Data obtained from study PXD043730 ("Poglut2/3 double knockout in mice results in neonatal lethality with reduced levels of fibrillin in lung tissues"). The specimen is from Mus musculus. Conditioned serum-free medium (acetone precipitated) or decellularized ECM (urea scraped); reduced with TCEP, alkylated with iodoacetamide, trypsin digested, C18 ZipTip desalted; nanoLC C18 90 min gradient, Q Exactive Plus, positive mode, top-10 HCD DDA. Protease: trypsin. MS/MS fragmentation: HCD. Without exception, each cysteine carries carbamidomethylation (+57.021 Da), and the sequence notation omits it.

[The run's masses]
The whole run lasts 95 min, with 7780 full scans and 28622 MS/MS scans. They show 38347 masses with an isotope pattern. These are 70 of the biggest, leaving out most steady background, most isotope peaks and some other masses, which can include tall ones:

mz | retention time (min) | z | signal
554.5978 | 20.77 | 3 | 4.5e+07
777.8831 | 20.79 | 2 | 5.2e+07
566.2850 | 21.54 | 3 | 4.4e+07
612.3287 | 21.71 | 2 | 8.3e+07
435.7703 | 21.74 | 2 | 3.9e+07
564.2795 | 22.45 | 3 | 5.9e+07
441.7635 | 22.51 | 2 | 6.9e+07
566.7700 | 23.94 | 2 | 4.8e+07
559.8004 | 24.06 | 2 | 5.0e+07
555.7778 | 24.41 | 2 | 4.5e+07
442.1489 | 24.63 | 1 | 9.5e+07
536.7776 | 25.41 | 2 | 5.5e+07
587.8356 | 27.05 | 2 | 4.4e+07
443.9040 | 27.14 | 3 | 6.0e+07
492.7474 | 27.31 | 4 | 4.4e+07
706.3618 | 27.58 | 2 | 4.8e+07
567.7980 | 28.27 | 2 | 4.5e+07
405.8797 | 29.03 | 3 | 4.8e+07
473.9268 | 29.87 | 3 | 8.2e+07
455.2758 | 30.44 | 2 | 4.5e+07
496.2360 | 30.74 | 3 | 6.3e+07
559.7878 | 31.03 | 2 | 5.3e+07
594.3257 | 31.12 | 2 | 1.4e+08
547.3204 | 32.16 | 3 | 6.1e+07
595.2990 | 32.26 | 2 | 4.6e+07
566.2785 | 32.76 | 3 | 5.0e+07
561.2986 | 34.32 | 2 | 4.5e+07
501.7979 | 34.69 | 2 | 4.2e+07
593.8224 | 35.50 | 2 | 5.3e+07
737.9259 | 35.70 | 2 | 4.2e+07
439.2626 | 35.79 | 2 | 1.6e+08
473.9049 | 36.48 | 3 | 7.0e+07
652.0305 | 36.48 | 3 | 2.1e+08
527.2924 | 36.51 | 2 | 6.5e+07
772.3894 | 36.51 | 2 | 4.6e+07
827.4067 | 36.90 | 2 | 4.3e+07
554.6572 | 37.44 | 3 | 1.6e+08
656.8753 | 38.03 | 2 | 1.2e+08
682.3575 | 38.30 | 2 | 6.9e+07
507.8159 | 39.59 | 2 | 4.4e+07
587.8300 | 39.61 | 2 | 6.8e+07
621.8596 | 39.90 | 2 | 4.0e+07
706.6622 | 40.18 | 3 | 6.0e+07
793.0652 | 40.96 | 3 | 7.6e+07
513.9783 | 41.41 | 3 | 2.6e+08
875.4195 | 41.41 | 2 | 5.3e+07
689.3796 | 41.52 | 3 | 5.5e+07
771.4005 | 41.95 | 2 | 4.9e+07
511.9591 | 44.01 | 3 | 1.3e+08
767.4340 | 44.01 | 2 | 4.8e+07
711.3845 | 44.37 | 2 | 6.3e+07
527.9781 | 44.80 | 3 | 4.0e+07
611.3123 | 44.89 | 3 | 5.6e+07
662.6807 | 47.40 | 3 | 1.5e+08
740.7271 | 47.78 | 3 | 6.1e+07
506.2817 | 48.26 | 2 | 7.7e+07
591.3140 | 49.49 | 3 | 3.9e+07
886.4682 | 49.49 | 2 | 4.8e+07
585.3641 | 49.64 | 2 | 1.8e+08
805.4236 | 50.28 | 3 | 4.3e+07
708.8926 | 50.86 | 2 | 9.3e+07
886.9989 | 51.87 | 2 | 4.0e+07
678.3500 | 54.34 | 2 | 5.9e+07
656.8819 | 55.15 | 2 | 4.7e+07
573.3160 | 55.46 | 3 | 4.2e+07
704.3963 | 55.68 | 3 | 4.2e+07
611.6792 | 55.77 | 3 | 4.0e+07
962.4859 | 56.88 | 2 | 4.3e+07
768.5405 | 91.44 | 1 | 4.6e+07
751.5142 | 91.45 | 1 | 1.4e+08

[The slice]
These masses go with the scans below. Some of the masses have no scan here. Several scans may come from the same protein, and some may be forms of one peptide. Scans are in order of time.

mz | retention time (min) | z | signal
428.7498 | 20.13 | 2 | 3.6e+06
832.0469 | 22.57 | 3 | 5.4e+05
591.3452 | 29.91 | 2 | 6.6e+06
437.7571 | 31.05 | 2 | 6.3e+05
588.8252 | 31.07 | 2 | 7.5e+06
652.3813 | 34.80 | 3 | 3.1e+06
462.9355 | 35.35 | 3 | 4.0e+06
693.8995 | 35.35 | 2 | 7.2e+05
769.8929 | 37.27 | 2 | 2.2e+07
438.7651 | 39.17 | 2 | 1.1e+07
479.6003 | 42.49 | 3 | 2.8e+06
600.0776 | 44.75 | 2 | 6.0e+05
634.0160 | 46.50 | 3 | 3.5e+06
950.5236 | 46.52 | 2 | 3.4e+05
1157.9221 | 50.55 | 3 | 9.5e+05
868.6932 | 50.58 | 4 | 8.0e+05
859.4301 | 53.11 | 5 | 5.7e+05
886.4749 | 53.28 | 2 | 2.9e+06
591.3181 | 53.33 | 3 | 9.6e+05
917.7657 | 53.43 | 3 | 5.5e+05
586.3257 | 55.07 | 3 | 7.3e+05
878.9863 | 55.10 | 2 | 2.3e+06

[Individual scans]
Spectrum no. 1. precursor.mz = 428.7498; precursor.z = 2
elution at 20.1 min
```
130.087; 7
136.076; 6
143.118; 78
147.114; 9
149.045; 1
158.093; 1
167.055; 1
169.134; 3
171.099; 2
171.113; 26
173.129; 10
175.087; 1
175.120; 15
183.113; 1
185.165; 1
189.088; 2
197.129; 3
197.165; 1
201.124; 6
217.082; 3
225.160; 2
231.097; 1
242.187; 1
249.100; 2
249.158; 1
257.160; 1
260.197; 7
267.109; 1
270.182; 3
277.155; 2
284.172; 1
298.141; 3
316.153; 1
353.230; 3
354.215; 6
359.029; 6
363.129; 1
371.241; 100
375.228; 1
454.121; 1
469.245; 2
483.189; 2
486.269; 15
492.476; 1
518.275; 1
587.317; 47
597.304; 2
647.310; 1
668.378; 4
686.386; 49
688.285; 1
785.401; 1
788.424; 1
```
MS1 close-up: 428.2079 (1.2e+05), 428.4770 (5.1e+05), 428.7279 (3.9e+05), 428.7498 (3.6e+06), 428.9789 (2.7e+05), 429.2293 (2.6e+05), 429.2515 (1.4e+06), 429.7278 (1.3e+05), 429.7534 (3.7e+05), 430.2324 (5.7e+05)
Assignment: GIVTDPVR
Confidence: 99%
Fragment matches:
mz,ion
143.12,a(2)
158.09,y(1)-NH3
169.13,int(PV-CO)
171.11,b(2)
173.13,int(VT-CO)
175.12,y(1)
183.11,int(VT-H2O)
189.09,int(TD-CO)
197.13,int(PV)
201.12,int(VT)
217.08,int(TD)
242.19,a(3)
257.16,y(2)-NH3
270.18,b(3)
298.14,int(VTD-H2O)
316.15,int(VTD)
353.23,y(3)-H2O
354.22,y(3)-NH3
371.24,y(3)
469.25,y(4)-NH3
486.27,y(4)
587.32,y(5)
668.38,y(6)-H2O
686.39,y(6)

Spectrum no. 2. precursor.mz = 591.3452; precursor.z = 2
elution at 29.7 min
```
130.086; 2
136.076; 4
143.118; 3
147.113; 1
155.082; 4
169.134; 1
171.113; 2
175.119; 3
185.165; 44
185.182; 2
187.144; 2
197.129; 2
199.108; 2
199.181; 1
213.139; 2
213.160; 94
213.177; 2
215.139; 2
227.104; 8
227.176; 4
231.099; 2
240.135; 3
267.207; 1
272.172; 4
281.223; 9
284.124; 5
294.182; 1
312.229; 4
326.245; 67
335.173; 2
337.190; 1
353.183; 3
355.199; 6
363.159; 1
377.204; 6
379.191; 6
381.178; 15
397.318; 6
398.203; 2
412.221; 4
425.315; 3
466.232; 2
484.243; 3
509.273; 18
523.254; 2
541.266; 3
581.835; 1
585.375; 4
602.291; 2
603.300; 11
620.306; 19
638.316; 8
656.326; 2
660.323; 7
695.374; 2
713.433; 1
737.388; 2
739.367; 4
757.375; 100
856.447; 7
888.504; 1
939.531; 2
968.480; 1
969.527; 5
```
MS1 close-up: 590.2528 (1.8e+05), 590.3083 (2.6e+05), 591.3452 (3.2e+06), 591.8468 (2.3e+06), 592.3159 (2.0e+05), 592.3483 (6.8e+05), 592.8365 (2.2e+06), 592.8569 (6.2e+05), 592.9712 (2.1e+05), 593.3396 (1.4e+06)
Assignment: VLLVPGPEKET
Confidence: 99%
Fragment matches:
mz,ion
155.08,int(PG)
169.13,int(VP-CO)
185.17,a(2)
197.13,int(VP)
199.11,int(PE-CO)
199.18,int(LL-CO)
213.16,b(2)
227.10,int(PE)
227.18,int(LL)
231.10,y(2)-H2O
284.12,int(GPE)
326.25,b(3)
337.19,int(PEK-H2O)
355.20,int(PEK)
377.20,y(3)
379.19,y(7) 2+
381.18,int(PGPE)
397.32,a(4)
412.22,int(GPEK)
425.32,b(4)
484.24,int(PEKE)
509.27,int(PGPEK)
603.30,y(5)
638.32,int(PGPEKE)
660.32,y(6)
739.37,y(7)-H2O
757.38,y(7)
856.45,y(8)
969.53,y(9)

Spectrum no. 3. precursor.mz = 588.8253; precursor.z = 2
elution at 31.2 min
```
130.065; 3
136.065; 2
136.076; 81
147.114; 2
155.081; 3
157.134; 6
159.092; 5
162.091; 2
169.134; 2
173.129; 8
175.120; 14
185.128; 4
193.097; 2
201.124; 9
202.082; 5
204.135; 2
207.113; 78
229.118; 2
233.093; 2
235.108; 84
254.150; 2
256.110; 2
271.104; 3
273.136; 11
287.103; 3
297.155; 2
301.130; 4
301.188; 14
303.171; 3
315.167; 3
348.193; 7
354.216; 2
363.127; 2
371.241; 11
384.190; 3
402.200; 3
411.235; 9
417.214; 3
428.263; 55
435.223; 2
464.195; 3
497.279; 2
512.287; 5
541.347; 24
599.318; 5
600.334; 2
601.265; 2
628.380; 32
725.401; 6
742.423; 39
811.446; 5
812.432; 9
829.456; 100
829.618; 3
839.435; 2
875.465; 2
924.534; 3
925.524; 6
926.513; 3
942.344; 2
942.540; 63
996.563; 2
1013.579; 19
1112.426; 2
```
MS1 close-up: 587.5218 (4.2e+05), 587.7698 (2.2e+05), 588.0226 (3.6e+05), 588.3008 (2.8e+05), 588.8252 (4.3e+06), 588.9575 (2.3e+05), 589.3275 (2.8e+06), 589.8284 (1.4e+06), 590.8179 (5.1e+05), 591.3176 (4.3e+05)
Assignment: YALSNSIGPVR
Confidence: 99%
Fragment matches:
mz,ion
136.08,Imm-Y
155.08,int(GP)
157.13,int(AL-CO)
173.13,int(LS-CO)
175.12,y(1)
185.13,int(AL)
201.12,int(LS)
202.08,int(SN)
207.11,a(2)
235.11,b(2)
254.15,int(GPV)
297.16,int(LSN-H2O)
315.17,int(LSN)
348.19,b(3)
354.22,y(3)-NH3
371.24,y(3)
402.20,int(LSNS)
411.24,y(4)-NH3
417.21,b(4)-H2O
428.26,y(4)
435.22,b(4)
541.35,y(5)
628.38,y(6)
725.40,y(7)-NH3
742.42,y(7)
811.45,y(8)-H2O
812.43,y(8)-NH3
829.46,y(8)
924.53,y(9)-H2O
942.54,y(9)
1013.58,y(10)

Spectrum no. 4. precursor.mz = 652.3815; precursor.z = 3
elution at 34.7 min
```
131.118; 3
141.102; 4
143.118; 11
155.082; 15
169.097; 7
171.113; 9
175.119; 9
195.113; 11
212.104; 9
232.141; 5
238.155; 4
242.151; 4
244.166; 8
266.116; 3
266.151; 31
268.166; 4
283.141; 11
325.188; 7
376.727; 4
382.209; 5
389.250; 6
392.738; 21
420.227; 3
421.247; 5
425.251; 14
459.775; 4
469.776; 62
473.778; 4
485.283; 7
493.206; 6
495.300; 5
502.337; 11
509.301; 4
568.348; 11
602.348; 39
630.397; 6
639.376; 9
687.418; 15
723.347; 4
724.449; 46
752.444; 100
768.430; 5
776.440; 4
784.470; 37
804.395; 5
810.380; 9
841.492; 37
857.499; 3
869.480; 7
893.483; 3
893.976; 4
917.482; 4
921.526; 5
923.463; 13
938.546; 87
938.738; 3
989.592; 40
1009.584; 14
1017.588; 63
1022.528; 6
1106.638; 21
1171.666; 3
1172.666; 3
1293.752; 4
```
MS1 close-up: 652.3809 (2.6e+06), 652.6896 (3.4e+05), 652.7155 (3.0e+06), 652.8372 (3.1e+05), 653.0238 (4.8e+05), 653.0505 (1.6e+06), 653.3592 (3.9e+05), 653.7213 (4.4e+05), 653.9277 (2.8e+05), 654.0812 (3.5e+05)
Assignment: LQSRPAVPPAPGPGQLTLR
Confidence: 99%
Fragment matches:
mz,ion
141.10,int(PA-CO)
155.08,int(PG)
169.10,int(PA)
175.12,y(1)
195.11,int(PP)
212.10,int(GPG)
242.15,b(2)
266.15,int(PPA)
283.14,int(PGQ)
376.73,b(7) 2+
389.25,y(3)
392.74,y(7) 2+
420.23,int(PPAPG)
421.25,y(8) 2+
425.25,b(8) 2+
469.78,y(9) 2+
473.78,b(9) 2+
485.28,b(4)
502.34,y(4)
509.30,b(10) 2+
602.35,y(12) 2+
630.40,y(5)
687.42,y(6)
724.45,a(7)
752.44,b(7)
784.47,y(7)
841.49,y(8)
857.50,y(17) 2+
921.53,y(18) 2+
938.55,y(9)
989.59,a(10)
1009.58,y(10)
1017.59,b(10)
1106.64,y(11)
1171.67,b(12)
1172.67,b(12) isotope
Likely co-fragmented peptide: VAPEEHPTLLTEAPLNPK [z=3] - b(2) 171.11, y(2) 244.17, b(3) 268.17, y(5) 568.35, y(7) 768.43, y(8) 869.48, y(12) 1293.75

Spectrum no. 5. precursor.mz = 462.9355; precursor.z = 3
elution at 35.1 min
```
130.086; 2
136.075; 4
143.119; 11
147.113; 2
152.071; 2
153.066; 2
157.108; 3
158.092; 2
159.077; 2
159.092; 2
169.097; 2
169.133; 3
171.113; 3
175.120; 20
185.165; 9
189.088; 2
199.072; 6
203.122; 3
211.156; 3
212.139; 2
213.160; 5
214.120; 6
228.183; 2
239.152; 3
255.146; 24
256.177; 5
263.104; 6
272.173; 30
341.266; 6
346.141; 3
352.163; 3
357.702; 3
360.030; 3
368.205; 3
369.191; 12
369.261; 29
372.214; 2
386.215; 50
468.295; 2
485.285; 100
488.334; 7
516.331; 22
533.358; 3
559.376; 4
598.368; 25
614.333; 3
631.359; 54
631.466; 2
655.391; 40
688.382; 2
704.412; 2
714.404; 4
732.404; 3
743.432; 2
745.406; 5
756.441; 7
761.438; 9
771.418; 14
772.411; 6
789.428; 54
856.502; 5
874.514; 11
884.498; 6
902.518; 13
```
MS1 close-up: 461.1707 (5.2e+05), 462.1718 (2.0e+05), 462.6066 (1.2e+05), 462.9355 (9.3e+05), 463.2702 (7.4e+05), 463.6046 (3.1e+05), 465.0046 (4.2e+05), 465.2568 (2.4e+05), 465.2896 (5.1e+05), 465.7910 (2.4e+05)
Assignment: RVLFDTGLVNPR
Confidence: 99%
Fragment matches:
mz,ion
143.12,int(GL-CO)
157.11,y(1)-H2O
158.09,y(1)-NH3
159.08,int(TG)
171.11,int(GL)
175.12,y(1)
185.17,int(VL-CO)
213.16,int(VL)
214.12,int(VN)
228.18,a(2)
239.15,b(2)-NH3
255.15,y(2)-NH3
256.18,b(2)
263.10,int(FD)
272.17,y(2)
341.27,a(3)
357.70,b(6)-H2O 2+
368.21,y(3)-H2O
369.19,y(3)-NH3
369.26,b(3)
386.22,y(3)
485.29,y(4)
488.33,a(4)
516.33,b(4)
598.37,y(5)
614.33,b(5)-NH3
631.36,b(5)
655.39,y(6)
704.41,a(6)
732.40,b(6)
756.44,y(7)
761.44,a(7)
771.42,b(7)-H2O
789.43,b(7)
874.51,a(8)
884.50,b(8)-H2O
902.52,b(8)

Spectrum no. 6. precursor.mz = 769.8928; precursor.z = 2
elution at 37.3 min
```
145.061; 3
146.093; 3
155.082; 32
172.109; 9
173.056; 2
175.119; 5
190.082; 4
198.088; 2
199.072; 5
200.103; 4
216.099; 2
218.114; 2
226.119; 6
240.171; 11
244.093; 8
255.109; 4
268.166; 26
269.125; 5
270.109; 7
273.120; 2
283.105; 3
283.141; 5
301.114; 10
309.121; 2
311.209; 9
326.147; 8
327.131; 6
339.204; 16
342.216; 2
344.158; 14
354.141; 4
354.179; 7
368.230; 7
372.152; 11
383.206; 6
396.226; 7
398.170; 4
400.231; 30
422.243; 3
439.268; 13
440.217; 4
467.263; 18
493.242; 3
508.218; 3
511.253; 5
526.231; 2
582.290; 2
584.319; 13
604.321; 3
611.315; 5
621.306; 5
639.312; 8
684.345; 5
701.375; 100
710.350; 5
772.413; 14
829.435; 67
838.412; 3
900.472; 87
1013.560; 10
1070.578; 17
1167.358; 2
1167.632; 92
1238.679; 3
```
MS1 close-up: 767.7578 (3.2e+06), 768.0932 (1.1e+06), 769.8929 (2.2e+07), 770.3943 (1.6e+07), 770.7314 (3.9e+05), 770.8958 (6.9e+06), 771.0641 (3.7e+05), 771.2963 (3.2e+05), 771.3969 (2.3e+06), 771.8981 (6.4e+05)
Assignment: unidentified

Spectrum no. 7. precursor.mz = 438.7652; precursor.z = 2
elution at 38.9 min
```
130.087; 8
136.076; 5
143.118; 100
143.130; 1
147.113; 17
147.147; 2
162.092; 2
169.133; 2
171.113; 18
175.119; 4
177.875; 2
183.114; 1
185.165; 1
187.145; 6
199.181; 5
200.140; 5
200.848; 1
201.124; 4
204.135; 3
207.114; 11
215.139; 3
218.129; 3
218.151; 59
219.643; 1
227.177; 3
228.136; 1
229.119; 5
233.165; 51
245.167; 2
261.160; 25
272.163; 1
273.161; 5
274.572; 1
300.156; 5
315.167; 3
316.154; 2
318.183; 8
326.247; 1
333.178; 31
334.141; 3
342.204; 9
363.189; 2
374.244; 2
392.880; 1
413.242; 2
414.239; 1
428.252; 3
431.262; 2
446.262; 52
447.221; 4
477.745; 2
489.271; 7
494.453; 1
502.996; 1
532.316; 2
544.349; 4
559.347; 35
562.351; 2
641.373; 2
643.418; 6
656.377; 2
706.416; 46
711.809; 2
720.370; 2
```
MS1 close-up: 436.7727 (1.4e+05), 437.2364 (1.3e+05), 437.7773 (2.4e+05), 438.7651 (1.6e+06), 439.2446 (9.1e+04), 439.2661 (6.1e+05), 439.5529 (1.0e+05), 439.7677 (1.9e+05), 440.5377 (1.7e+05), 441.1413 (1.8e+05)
Assignment: GLFIIDAK
Confidence: 99%
Fragment matches:
mz,ion
130.09,y(1)-NH3
143.12,a(2)
147.11,y(1)
171.11,b(2)
199.18,int(II-CO)
200.14,y(2)-H2O
201.12,y(2)-NH3
218.15,y(2)
227.18,int(II)
229.12,int(ID)
233.17,int(LF-CO)
261.16,int(LF)
300.16,int(IDA)
315.17,y(3)-H2O
316.15,y(3)-NH3
318.18,b(3)
333.18,y(3)
342.20,int(IID)
374.24,int(LFI)
413.24,int(IIDA)
428.25,y(4)-H2O
431.26,b(4)
446.26,y(4)
489.27,int(FIID)
544.35,b(5)
559.35,y(5)
641.37,b(6)-H2O
706.42,y(6)

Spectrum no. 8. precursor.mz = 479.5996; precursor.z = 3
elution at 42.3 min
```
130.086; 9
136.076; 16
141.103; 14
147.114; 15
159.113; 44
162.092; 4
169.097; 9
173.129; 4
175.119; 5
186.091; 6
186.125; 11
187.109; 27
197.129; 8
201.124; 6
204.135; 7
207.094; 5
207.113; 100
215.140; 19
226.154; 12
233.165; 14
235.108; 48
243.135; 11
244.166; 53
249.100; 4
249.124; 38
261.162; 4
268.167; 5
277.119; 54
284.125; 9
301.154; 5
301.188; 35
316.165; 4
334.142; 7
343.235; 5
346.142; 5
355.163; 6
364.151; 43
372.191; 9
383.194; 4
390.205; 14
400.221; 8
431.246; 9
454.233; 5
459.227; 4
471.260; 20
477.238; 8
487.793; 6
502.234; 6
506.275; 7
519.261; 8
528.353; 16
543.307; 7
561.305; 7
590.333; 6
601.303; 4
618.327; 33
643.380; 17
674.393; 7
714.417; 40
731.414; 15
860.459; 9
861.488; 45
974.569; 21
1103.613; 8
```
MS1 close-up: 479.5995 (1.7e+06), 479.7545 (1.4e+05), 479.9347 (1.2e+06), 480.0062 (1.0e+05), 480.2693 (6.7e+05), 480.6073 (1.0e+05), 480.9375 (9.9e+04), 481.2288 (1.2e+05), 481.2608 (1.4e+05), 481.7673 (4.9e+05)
Assignment: unidentified

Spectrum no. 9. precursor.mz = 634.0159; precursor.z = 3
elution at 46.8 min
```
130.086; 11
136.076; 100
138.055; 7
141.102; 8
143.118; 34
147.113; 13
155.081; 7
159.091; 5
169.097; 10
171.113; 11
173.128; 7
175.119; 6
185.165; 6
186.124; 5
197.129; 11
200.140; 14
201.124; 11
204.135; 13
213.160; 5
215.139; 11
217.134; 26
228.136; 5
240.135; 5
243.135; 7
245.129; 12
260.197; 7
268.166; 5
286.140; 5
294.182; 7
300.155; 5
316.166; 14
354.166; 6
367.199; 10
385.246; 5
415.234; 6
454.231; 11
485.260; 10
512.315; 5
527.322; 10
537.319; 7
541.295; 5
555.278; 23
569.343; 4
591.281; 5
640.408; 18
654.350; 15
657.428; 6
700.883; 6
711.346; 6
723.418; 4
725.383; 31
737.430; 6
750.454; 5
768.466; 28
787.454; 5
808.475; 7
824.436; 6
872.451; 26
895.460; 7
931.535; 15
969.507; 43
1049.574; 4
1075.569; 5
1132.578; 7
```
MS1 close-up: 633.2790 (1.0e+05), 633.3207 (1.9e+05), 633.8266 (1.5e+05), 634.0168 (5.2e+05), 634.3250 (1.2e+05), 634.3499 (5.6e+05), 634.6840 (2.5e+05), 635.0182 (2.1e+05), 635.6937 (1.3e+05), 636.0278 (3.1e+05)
Assignment: KVLEGLQYPFAVTSYGK
Confidence: 99%
Fragment matches:
mz,ion
130.09,y(1)-NH3
136.08,Imm-Y
143.12,int(GL-CO)
147.11,y(1)
171.11,int(GL)
173.13,int(VT-CO)
185.17,int(VL-CO)
186.12,y(2)-H2O
201.12,int(VT)
204.14,y(2)
213.16,int(VL)
215.14,int(LE-CO)
217.13,int(PF-CO)
243.14,int(LE)
245.13,int(PF)
300.16,int(LEG)
316.17,int(PFA)
367.20,y(3)
415.23,int(PFAV)
454.23,y(4)
485.26,y(9) 2+
527.32,b(5)
555.28,y(5)
640.41,b(6)
654.35,y(6)
725.38,y(7)
750.45,b(7)-H2O
768.47,b(7)
872.45,y(8)
931.54,b(8)
969.51,y(9)
1132.58,y(10)

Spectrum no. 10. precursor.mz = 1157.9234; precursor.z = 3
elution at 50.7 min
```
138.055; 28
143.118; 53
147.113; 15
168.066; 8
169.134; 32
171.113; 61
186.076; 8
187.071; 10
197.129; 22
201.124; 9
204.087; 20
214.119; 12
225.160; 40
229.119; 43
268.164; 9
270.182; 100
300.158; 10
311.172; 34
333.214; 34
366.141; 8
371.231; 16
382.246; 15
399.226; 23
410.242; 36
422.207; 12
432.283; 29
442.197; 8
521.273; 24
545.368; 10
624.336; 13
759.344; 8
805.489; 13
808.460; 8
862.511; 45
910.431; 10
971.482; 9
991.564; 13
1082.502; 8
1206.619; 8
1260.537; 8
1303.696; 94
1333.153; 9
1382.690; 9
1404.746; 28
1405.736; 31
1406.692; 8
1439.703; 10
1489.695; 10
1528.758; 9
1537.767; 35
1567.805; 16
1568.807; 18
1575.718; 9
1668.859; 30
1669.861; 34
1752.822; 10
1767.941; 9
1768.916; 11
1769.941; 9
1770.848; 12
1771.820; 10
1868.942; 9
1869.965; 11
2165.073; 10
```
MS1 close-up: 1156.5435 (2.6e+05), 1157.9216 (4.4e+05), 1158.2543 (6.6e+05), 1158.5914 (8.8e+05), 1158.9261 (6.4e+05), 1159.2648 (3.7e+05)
Assignment: GLVEPVNVVDNGDGTHTVTYTPSQEGPYIVSVK
Confidence: 99%
Fragment matches:
mz,ion
143.12,a(2)
147.11,y(1)
169.13,int(PV-CO)
171.11,b(2)
187.07,int(EG)
197.13,int(PV)
201.12,int(TV)
214.12,int(VN)
229.12,int(VE)
270.18,b(3)
311.17,int(PVN)
333.21,y(3)
371.23,a(4)
399.23,b(4)
410.24,int(PVNV)
432.28,y(4)
442.20,int(PSQE)
545.37,y(5)
624.34,int(PVNVVD)
805.49,y(7)
808.46,b(8)
862.51,y(8)
1303.70,y(12)
1404.75,y(13)
1528.76,y(29)-NH3 2+
1567.81,y(14)
1568.81,y(14) isotope
1668.86,y(15)
1669.86,y(15) isotope
1767.94,y(16)

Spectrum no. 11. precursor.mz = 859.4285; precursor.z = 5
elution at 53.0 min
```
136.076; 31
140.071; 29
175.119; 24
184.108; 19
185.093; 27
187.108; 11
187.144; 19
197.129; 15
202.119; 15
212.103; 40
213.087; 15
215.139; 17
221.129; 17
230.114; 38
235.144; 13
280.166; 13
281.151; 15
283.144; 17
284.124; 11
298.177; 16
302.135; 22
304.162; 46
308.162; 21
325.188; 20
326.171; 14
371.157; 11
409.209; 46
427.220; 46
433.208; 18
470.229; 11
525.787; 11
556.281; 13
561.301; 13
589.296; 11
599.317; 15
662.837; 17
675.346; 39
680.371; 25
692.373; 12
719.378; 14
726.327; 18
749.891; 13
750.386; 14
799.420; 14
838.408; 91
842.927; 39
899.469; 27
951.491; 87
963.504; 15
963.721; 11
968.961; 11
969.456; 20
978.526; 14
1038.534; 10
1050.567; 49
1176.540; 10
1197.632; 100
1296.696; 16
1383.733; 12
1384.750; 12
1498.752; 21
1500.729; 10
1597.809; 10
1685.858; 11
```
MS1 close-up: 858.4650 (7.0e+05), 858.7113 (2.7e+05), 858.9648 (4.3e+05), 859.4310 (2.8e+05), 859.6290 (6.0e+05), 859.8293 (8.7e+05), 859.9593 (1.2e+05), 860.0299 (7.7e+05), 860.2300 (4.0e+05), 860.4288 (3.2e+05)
Assignment: QTITFQECAHDDARPALPSTQQLSVDSVFVLYNKEER
Confidence: 99%
Fragment matches:
mz,ion
136.08,Imm-Y
175.12,y(1)
185.09,int(PS)
187.11,int(SV)
187.14,int(TI-CO)
197.13,int(TI-H2O)
202.12,a(2)
212.10,b(2)-H2O
213.09,b(2)-NH3
215.14,int(TI)
230.11,b(2)
280.17,int(LPS-H2O)
281.15,y(4) 2+
284.12,int(SVD-H2O)
298.18,int(LPS)
302.14,int(SVD)
304.16,y(2)
325.19,b(3)-H2O
326.17,b(3)-NH3
427.22,b(4)-NH3
433.21,y(3)
525.79,y(8) 2+
561.30,y(4)
599.32,y(9) 2+
675.35,y(5)
692.37,y(11) 2+
719.38,b(6)
749.89,y(12) 2+
750.39,y(12) 2+ isotope
799.42,y(13) 2+
838.41,y(6)
842.93,y(14) 2+
899.47,y(15) 2+
951.49,y(7)
963.50,y(16) 2+
968.96,b(17)-H2O 2+
969.46,b(17)-NH3 2+
1050.57,y(8)
1197.63,y(9)
1296.70,y(10)
1383.73,y(11)
1498.75,y(12)
1597.81,y(13)

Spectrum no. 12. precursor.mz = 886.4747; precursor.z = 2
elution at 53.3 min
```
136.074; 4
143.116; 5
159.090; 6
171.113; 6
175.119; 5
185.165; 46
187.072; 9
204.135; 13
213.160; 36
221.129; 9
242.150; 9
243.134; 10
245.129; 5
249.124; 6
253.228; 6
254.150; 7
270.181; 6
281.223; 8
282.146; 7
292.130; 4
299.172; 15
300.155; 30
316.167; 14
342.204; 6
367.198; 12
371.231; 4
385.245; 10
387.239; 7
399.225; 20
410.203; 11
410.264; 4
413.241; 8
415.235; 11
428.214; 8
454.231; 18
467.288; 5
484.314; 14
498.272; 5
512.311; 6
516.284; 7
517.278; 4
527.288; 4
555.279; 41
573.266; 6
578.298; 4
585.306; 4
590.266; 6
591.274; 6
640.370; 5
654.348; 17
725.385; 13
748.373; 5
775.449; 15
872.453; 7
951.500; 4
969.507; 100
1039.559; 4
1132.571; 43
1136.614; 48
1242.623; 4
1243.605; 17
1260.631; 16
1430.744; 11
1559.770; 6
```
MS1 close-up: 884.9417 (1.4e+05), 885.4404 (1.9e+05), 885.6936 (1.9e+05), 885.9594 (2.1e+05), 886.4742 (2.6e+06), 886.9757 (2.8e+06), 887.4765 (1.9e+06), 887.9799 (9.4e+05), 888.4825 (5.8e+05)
Against scan 9, this peptide measures about 128.09 Da lighter. The peaks in common include scan 9's y(3), y(4), y(5), y(6), y(7), y(8), y(9) and y(10). Shifted by that mass: scan 9's b(5) to 399.23 (b(4) here), b(6) to 512.31 (b(5) here), b(7) to 640.37 (b(6) here).
Assignment: VLEGLQYPFAVTSYGK
Confidence: 99%
Fragment matches:
mz,ion
136.07,Imm-Y
171.11,int(GL)
185.17,a(2)
187.07,int(EG)
204.14,y(2)
213.16,b(2)
242.15,int(LQ)
243.13,int(LE)
245.13,int(PF)
282.15,int(LEG-H2O)
292.13,int(QY)
299.17,int(GLQ)
300.16,int(LEG)
316.17,int(PFA)
342.20,b(3)
367.20,y(3)
371.23,a(4)
399.23,b(4)
413.24,int(LEGL)
415.24,int(PFAV)
428.21,y(8)-NH3 2+
454.23,y(4)
484.31,a(5)
512.31,b(5)
516.28,int(PFAVT)
555.28,y(5)
640.37,b(6)
654.35,y(6)
725.39,y(7)
872.45,y(8)
951.50,y(9)-H2O
969.51,y(9)
1132.57,y(10)
1242.62,y(11)-H2O
1243.61,y(11)-NH3
1260.63,y(11)
1430.74,y(13)
1559.77,y(14)

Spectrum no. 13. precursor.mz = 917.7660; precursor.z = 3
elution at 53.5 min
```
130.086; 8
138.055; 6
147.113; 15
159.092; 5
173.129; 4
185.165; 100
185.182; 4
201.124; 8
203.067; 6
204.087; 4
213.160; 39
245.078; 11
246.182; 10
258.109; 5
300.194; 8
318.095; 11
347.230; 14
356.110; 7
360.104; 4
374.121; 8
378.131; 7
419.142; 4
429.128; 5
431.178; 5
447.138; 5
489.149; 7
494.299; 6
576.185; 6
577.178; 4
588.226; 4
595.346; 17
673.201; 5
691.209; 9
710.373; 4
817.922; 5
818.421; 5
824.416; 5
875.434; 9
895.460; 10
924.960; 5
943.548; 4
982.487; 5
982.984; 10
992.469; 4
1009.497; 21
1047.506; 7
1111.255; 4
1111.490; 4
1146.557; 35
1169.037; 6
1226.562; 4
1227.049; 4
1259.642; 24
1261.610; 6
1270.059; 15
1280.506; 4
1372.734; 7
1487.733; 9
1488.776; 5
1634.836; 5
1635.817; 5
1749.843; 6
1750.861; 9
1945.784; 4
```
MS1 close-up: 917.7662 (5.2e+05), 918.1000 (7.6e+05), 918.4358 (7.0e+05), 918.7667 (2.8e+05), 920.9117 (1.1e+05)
Assignment: VLSDDEEDVDFDIIHNANDTFTVK
Confidence: 99%
Fragment matches:
mz,ion
130.09,y(1)-NH3
147.11,y(1)
173.13,int(LS-CO)
185.17,a(2)
201.12,int(LS)
203.07,int(SD)
213.16,b(2)
245.08,int(DE)
246.18,y(2)
300.19,b(3)
318.10,int(SDD)
347.23,y(3)
356.11,int(DEE-H2O)
360.10,int(DDE)
374.12,int(DEE)
378.13,int(DFD)
431.18,int(LSDD)
447.14,int(SDDE)
489.15,int(DDEE)
494.30,y(4)
595.35,y(5)
710.37,y(6)
817.92,y(14) 2+
818.42,y(14) 2+ isotope
824.42,y(7)
875.43,y(15) 2+
895.46,y(8)
924.96,y(16) 2+
982.49,y(17) 2+
982.98,y(17) 2+ isotope
992.47,y(9)-NH3
1009.50,y(9)
1146.56,y(10)
1169.04,y(20) 2+
1226.56,y(21) 2+
1259.64,y(11)
1270.06,y(22) 2+
1372.73,y(12)
1487.73,y(13)
1634.84,y(14)
1749.84,y(15)
1750.86,y(15) isotope

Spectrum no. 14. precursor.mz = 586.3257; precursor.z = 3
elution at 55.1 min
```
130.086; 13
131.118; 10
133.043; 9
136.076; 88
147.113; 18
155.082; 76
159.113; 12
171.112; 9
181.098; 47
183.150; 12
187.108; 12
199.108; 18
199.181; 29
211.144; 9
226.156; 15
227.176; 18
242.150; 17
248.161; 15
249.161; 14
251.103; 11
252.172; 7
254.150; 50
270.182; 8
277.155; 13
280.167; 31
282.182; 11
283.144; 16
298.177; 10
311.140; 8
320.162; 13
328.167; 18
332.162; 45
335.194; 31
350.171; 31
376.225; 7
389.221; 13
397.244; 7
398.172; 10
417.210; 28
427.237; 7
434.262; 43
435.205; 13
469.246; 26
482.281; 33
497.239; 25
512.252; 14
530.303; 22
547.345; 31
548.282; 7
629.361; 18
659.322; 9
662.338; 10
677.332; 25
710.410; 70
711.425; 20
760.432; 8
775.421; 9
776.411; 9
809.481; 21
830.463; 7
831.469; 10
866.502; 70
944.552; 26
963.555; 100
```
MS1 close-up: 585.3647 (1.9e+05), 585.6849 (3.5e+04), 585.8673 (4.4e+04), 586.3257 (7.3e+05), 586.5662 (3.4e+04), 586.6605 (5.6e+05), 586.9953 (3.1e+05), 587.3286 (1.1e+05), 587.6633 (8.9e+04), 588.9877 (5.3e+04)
Assignment: VSYFPTVPGVYIVSTK
Confidence: 99%
Fragment matches:
mz,ion
130.09,y(1)-NH3
136.08,Imm-Y
147.11,y(1)
155.08,int(PG)
159.11,a(2)
171.11,int(PT-CO)
181.10,int(PT-H2O)
187.11,b(2)
199.11,int(PT)
248.16,y(2)
249.16,int(YI-CO)
251.10,int(SY)
254.15,int(VPG)
277.16,int(YI)
280.17,int(PTV-H2O)
283.14,int(YF-CO)
298.18,int(PTV)
311.14,int(YF)
320.16,int(GVY)
332.16,b(3)-H2O
335.19,y(3)
350.17,b(3)
376.23,int(VYI)
398.17,int(SYF)
434.26,y(4)
469.25,a(4)
482.28,y(9) 2+
497.24,b(4)
530.30,int(PGVYI)
547.35,y(5)
677.33,b(6)-H2O
710.41,y(6)
809.48,y(7)
866.50,y(8)
963.56,y(9)

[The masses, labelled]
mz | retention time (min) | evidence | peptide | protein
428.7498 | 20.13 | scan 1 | GIVTDPVR | Nid1
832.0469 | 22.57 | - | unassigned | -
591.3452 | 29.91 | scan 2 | VLLVPGPEKET | Vat1
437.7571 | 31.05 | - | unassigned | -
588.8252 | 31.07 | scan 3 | YALSNSIGPVR | Nid1
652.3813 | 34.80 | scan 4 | LQSRPAVPPAPGPGQLTLR | Vat1
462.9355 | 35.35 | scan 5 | RVLFDTGLVNPR | Nid1
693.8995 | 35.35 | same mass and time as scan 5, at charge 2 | RVLFDTGLVNPR | Nid1
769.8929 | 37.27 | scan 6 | unassigned | -
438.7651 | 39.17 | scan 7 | GLFIIDAK | Prdx2
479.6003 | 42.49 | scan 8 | unassigned | -
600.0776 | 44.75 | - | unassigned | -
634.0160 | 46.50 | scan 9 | KVLEGLQYPFAVTSYGK | Nid1
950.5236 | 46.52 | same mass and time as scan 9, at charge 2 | KVLEGLQYPFAVTSYGK | Nid1
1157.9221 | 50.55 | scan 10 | GLVEPVNVVDNGDGTHTVTYTPSQEGPYIVSVK | Flnb
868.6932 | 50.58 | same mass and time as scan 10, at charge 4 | GLVEPVNVVDNGDGTHTVTYTPSQEGPYIVSVK | Flnb
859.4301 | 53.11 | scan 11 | QTITFQECAHDDARPALPSTQQLSVDSVFVLYNKEER | Nid1
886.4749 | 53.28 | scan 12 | VLEGLQYPFAVTSYGK | Nid1
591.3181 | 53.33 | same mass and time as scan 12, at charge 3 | VLEGLQYPFAVTSYGK | Nid1
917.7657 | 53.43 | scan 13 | VLSDDEEDVDFDIIHNANDTFTVK | Flnb
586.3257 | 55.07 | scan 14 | VSYFPTVPGVYIVSTK | Flnb
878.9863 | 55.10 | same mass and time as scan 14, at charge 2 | VSYFPTVPGVYIVSTK | Flnb

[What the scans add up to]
- Scans 1, 3, 5, 9, 11 and 12: 6 peptides of Nidogen-1 (Nid1, P10493). These scans cover residues 609-645, 649-659, 1054-1073 and 1143-1159 of its 1245 residues.
- Scans 2 and 4: 2 peptides of Synaptic vesicle membrane protein VAT-1 homolog (Vat1, Q62465). These scans cover residues 77-95 and 396-406 of its 406 residues.
- Scans 10, 13 and 14: 3 peptides of Filamin-B (Flnb, Q80X90). These scans cover residues 787-810, 1464-1496 and 2059-2074 of its 2602 residues.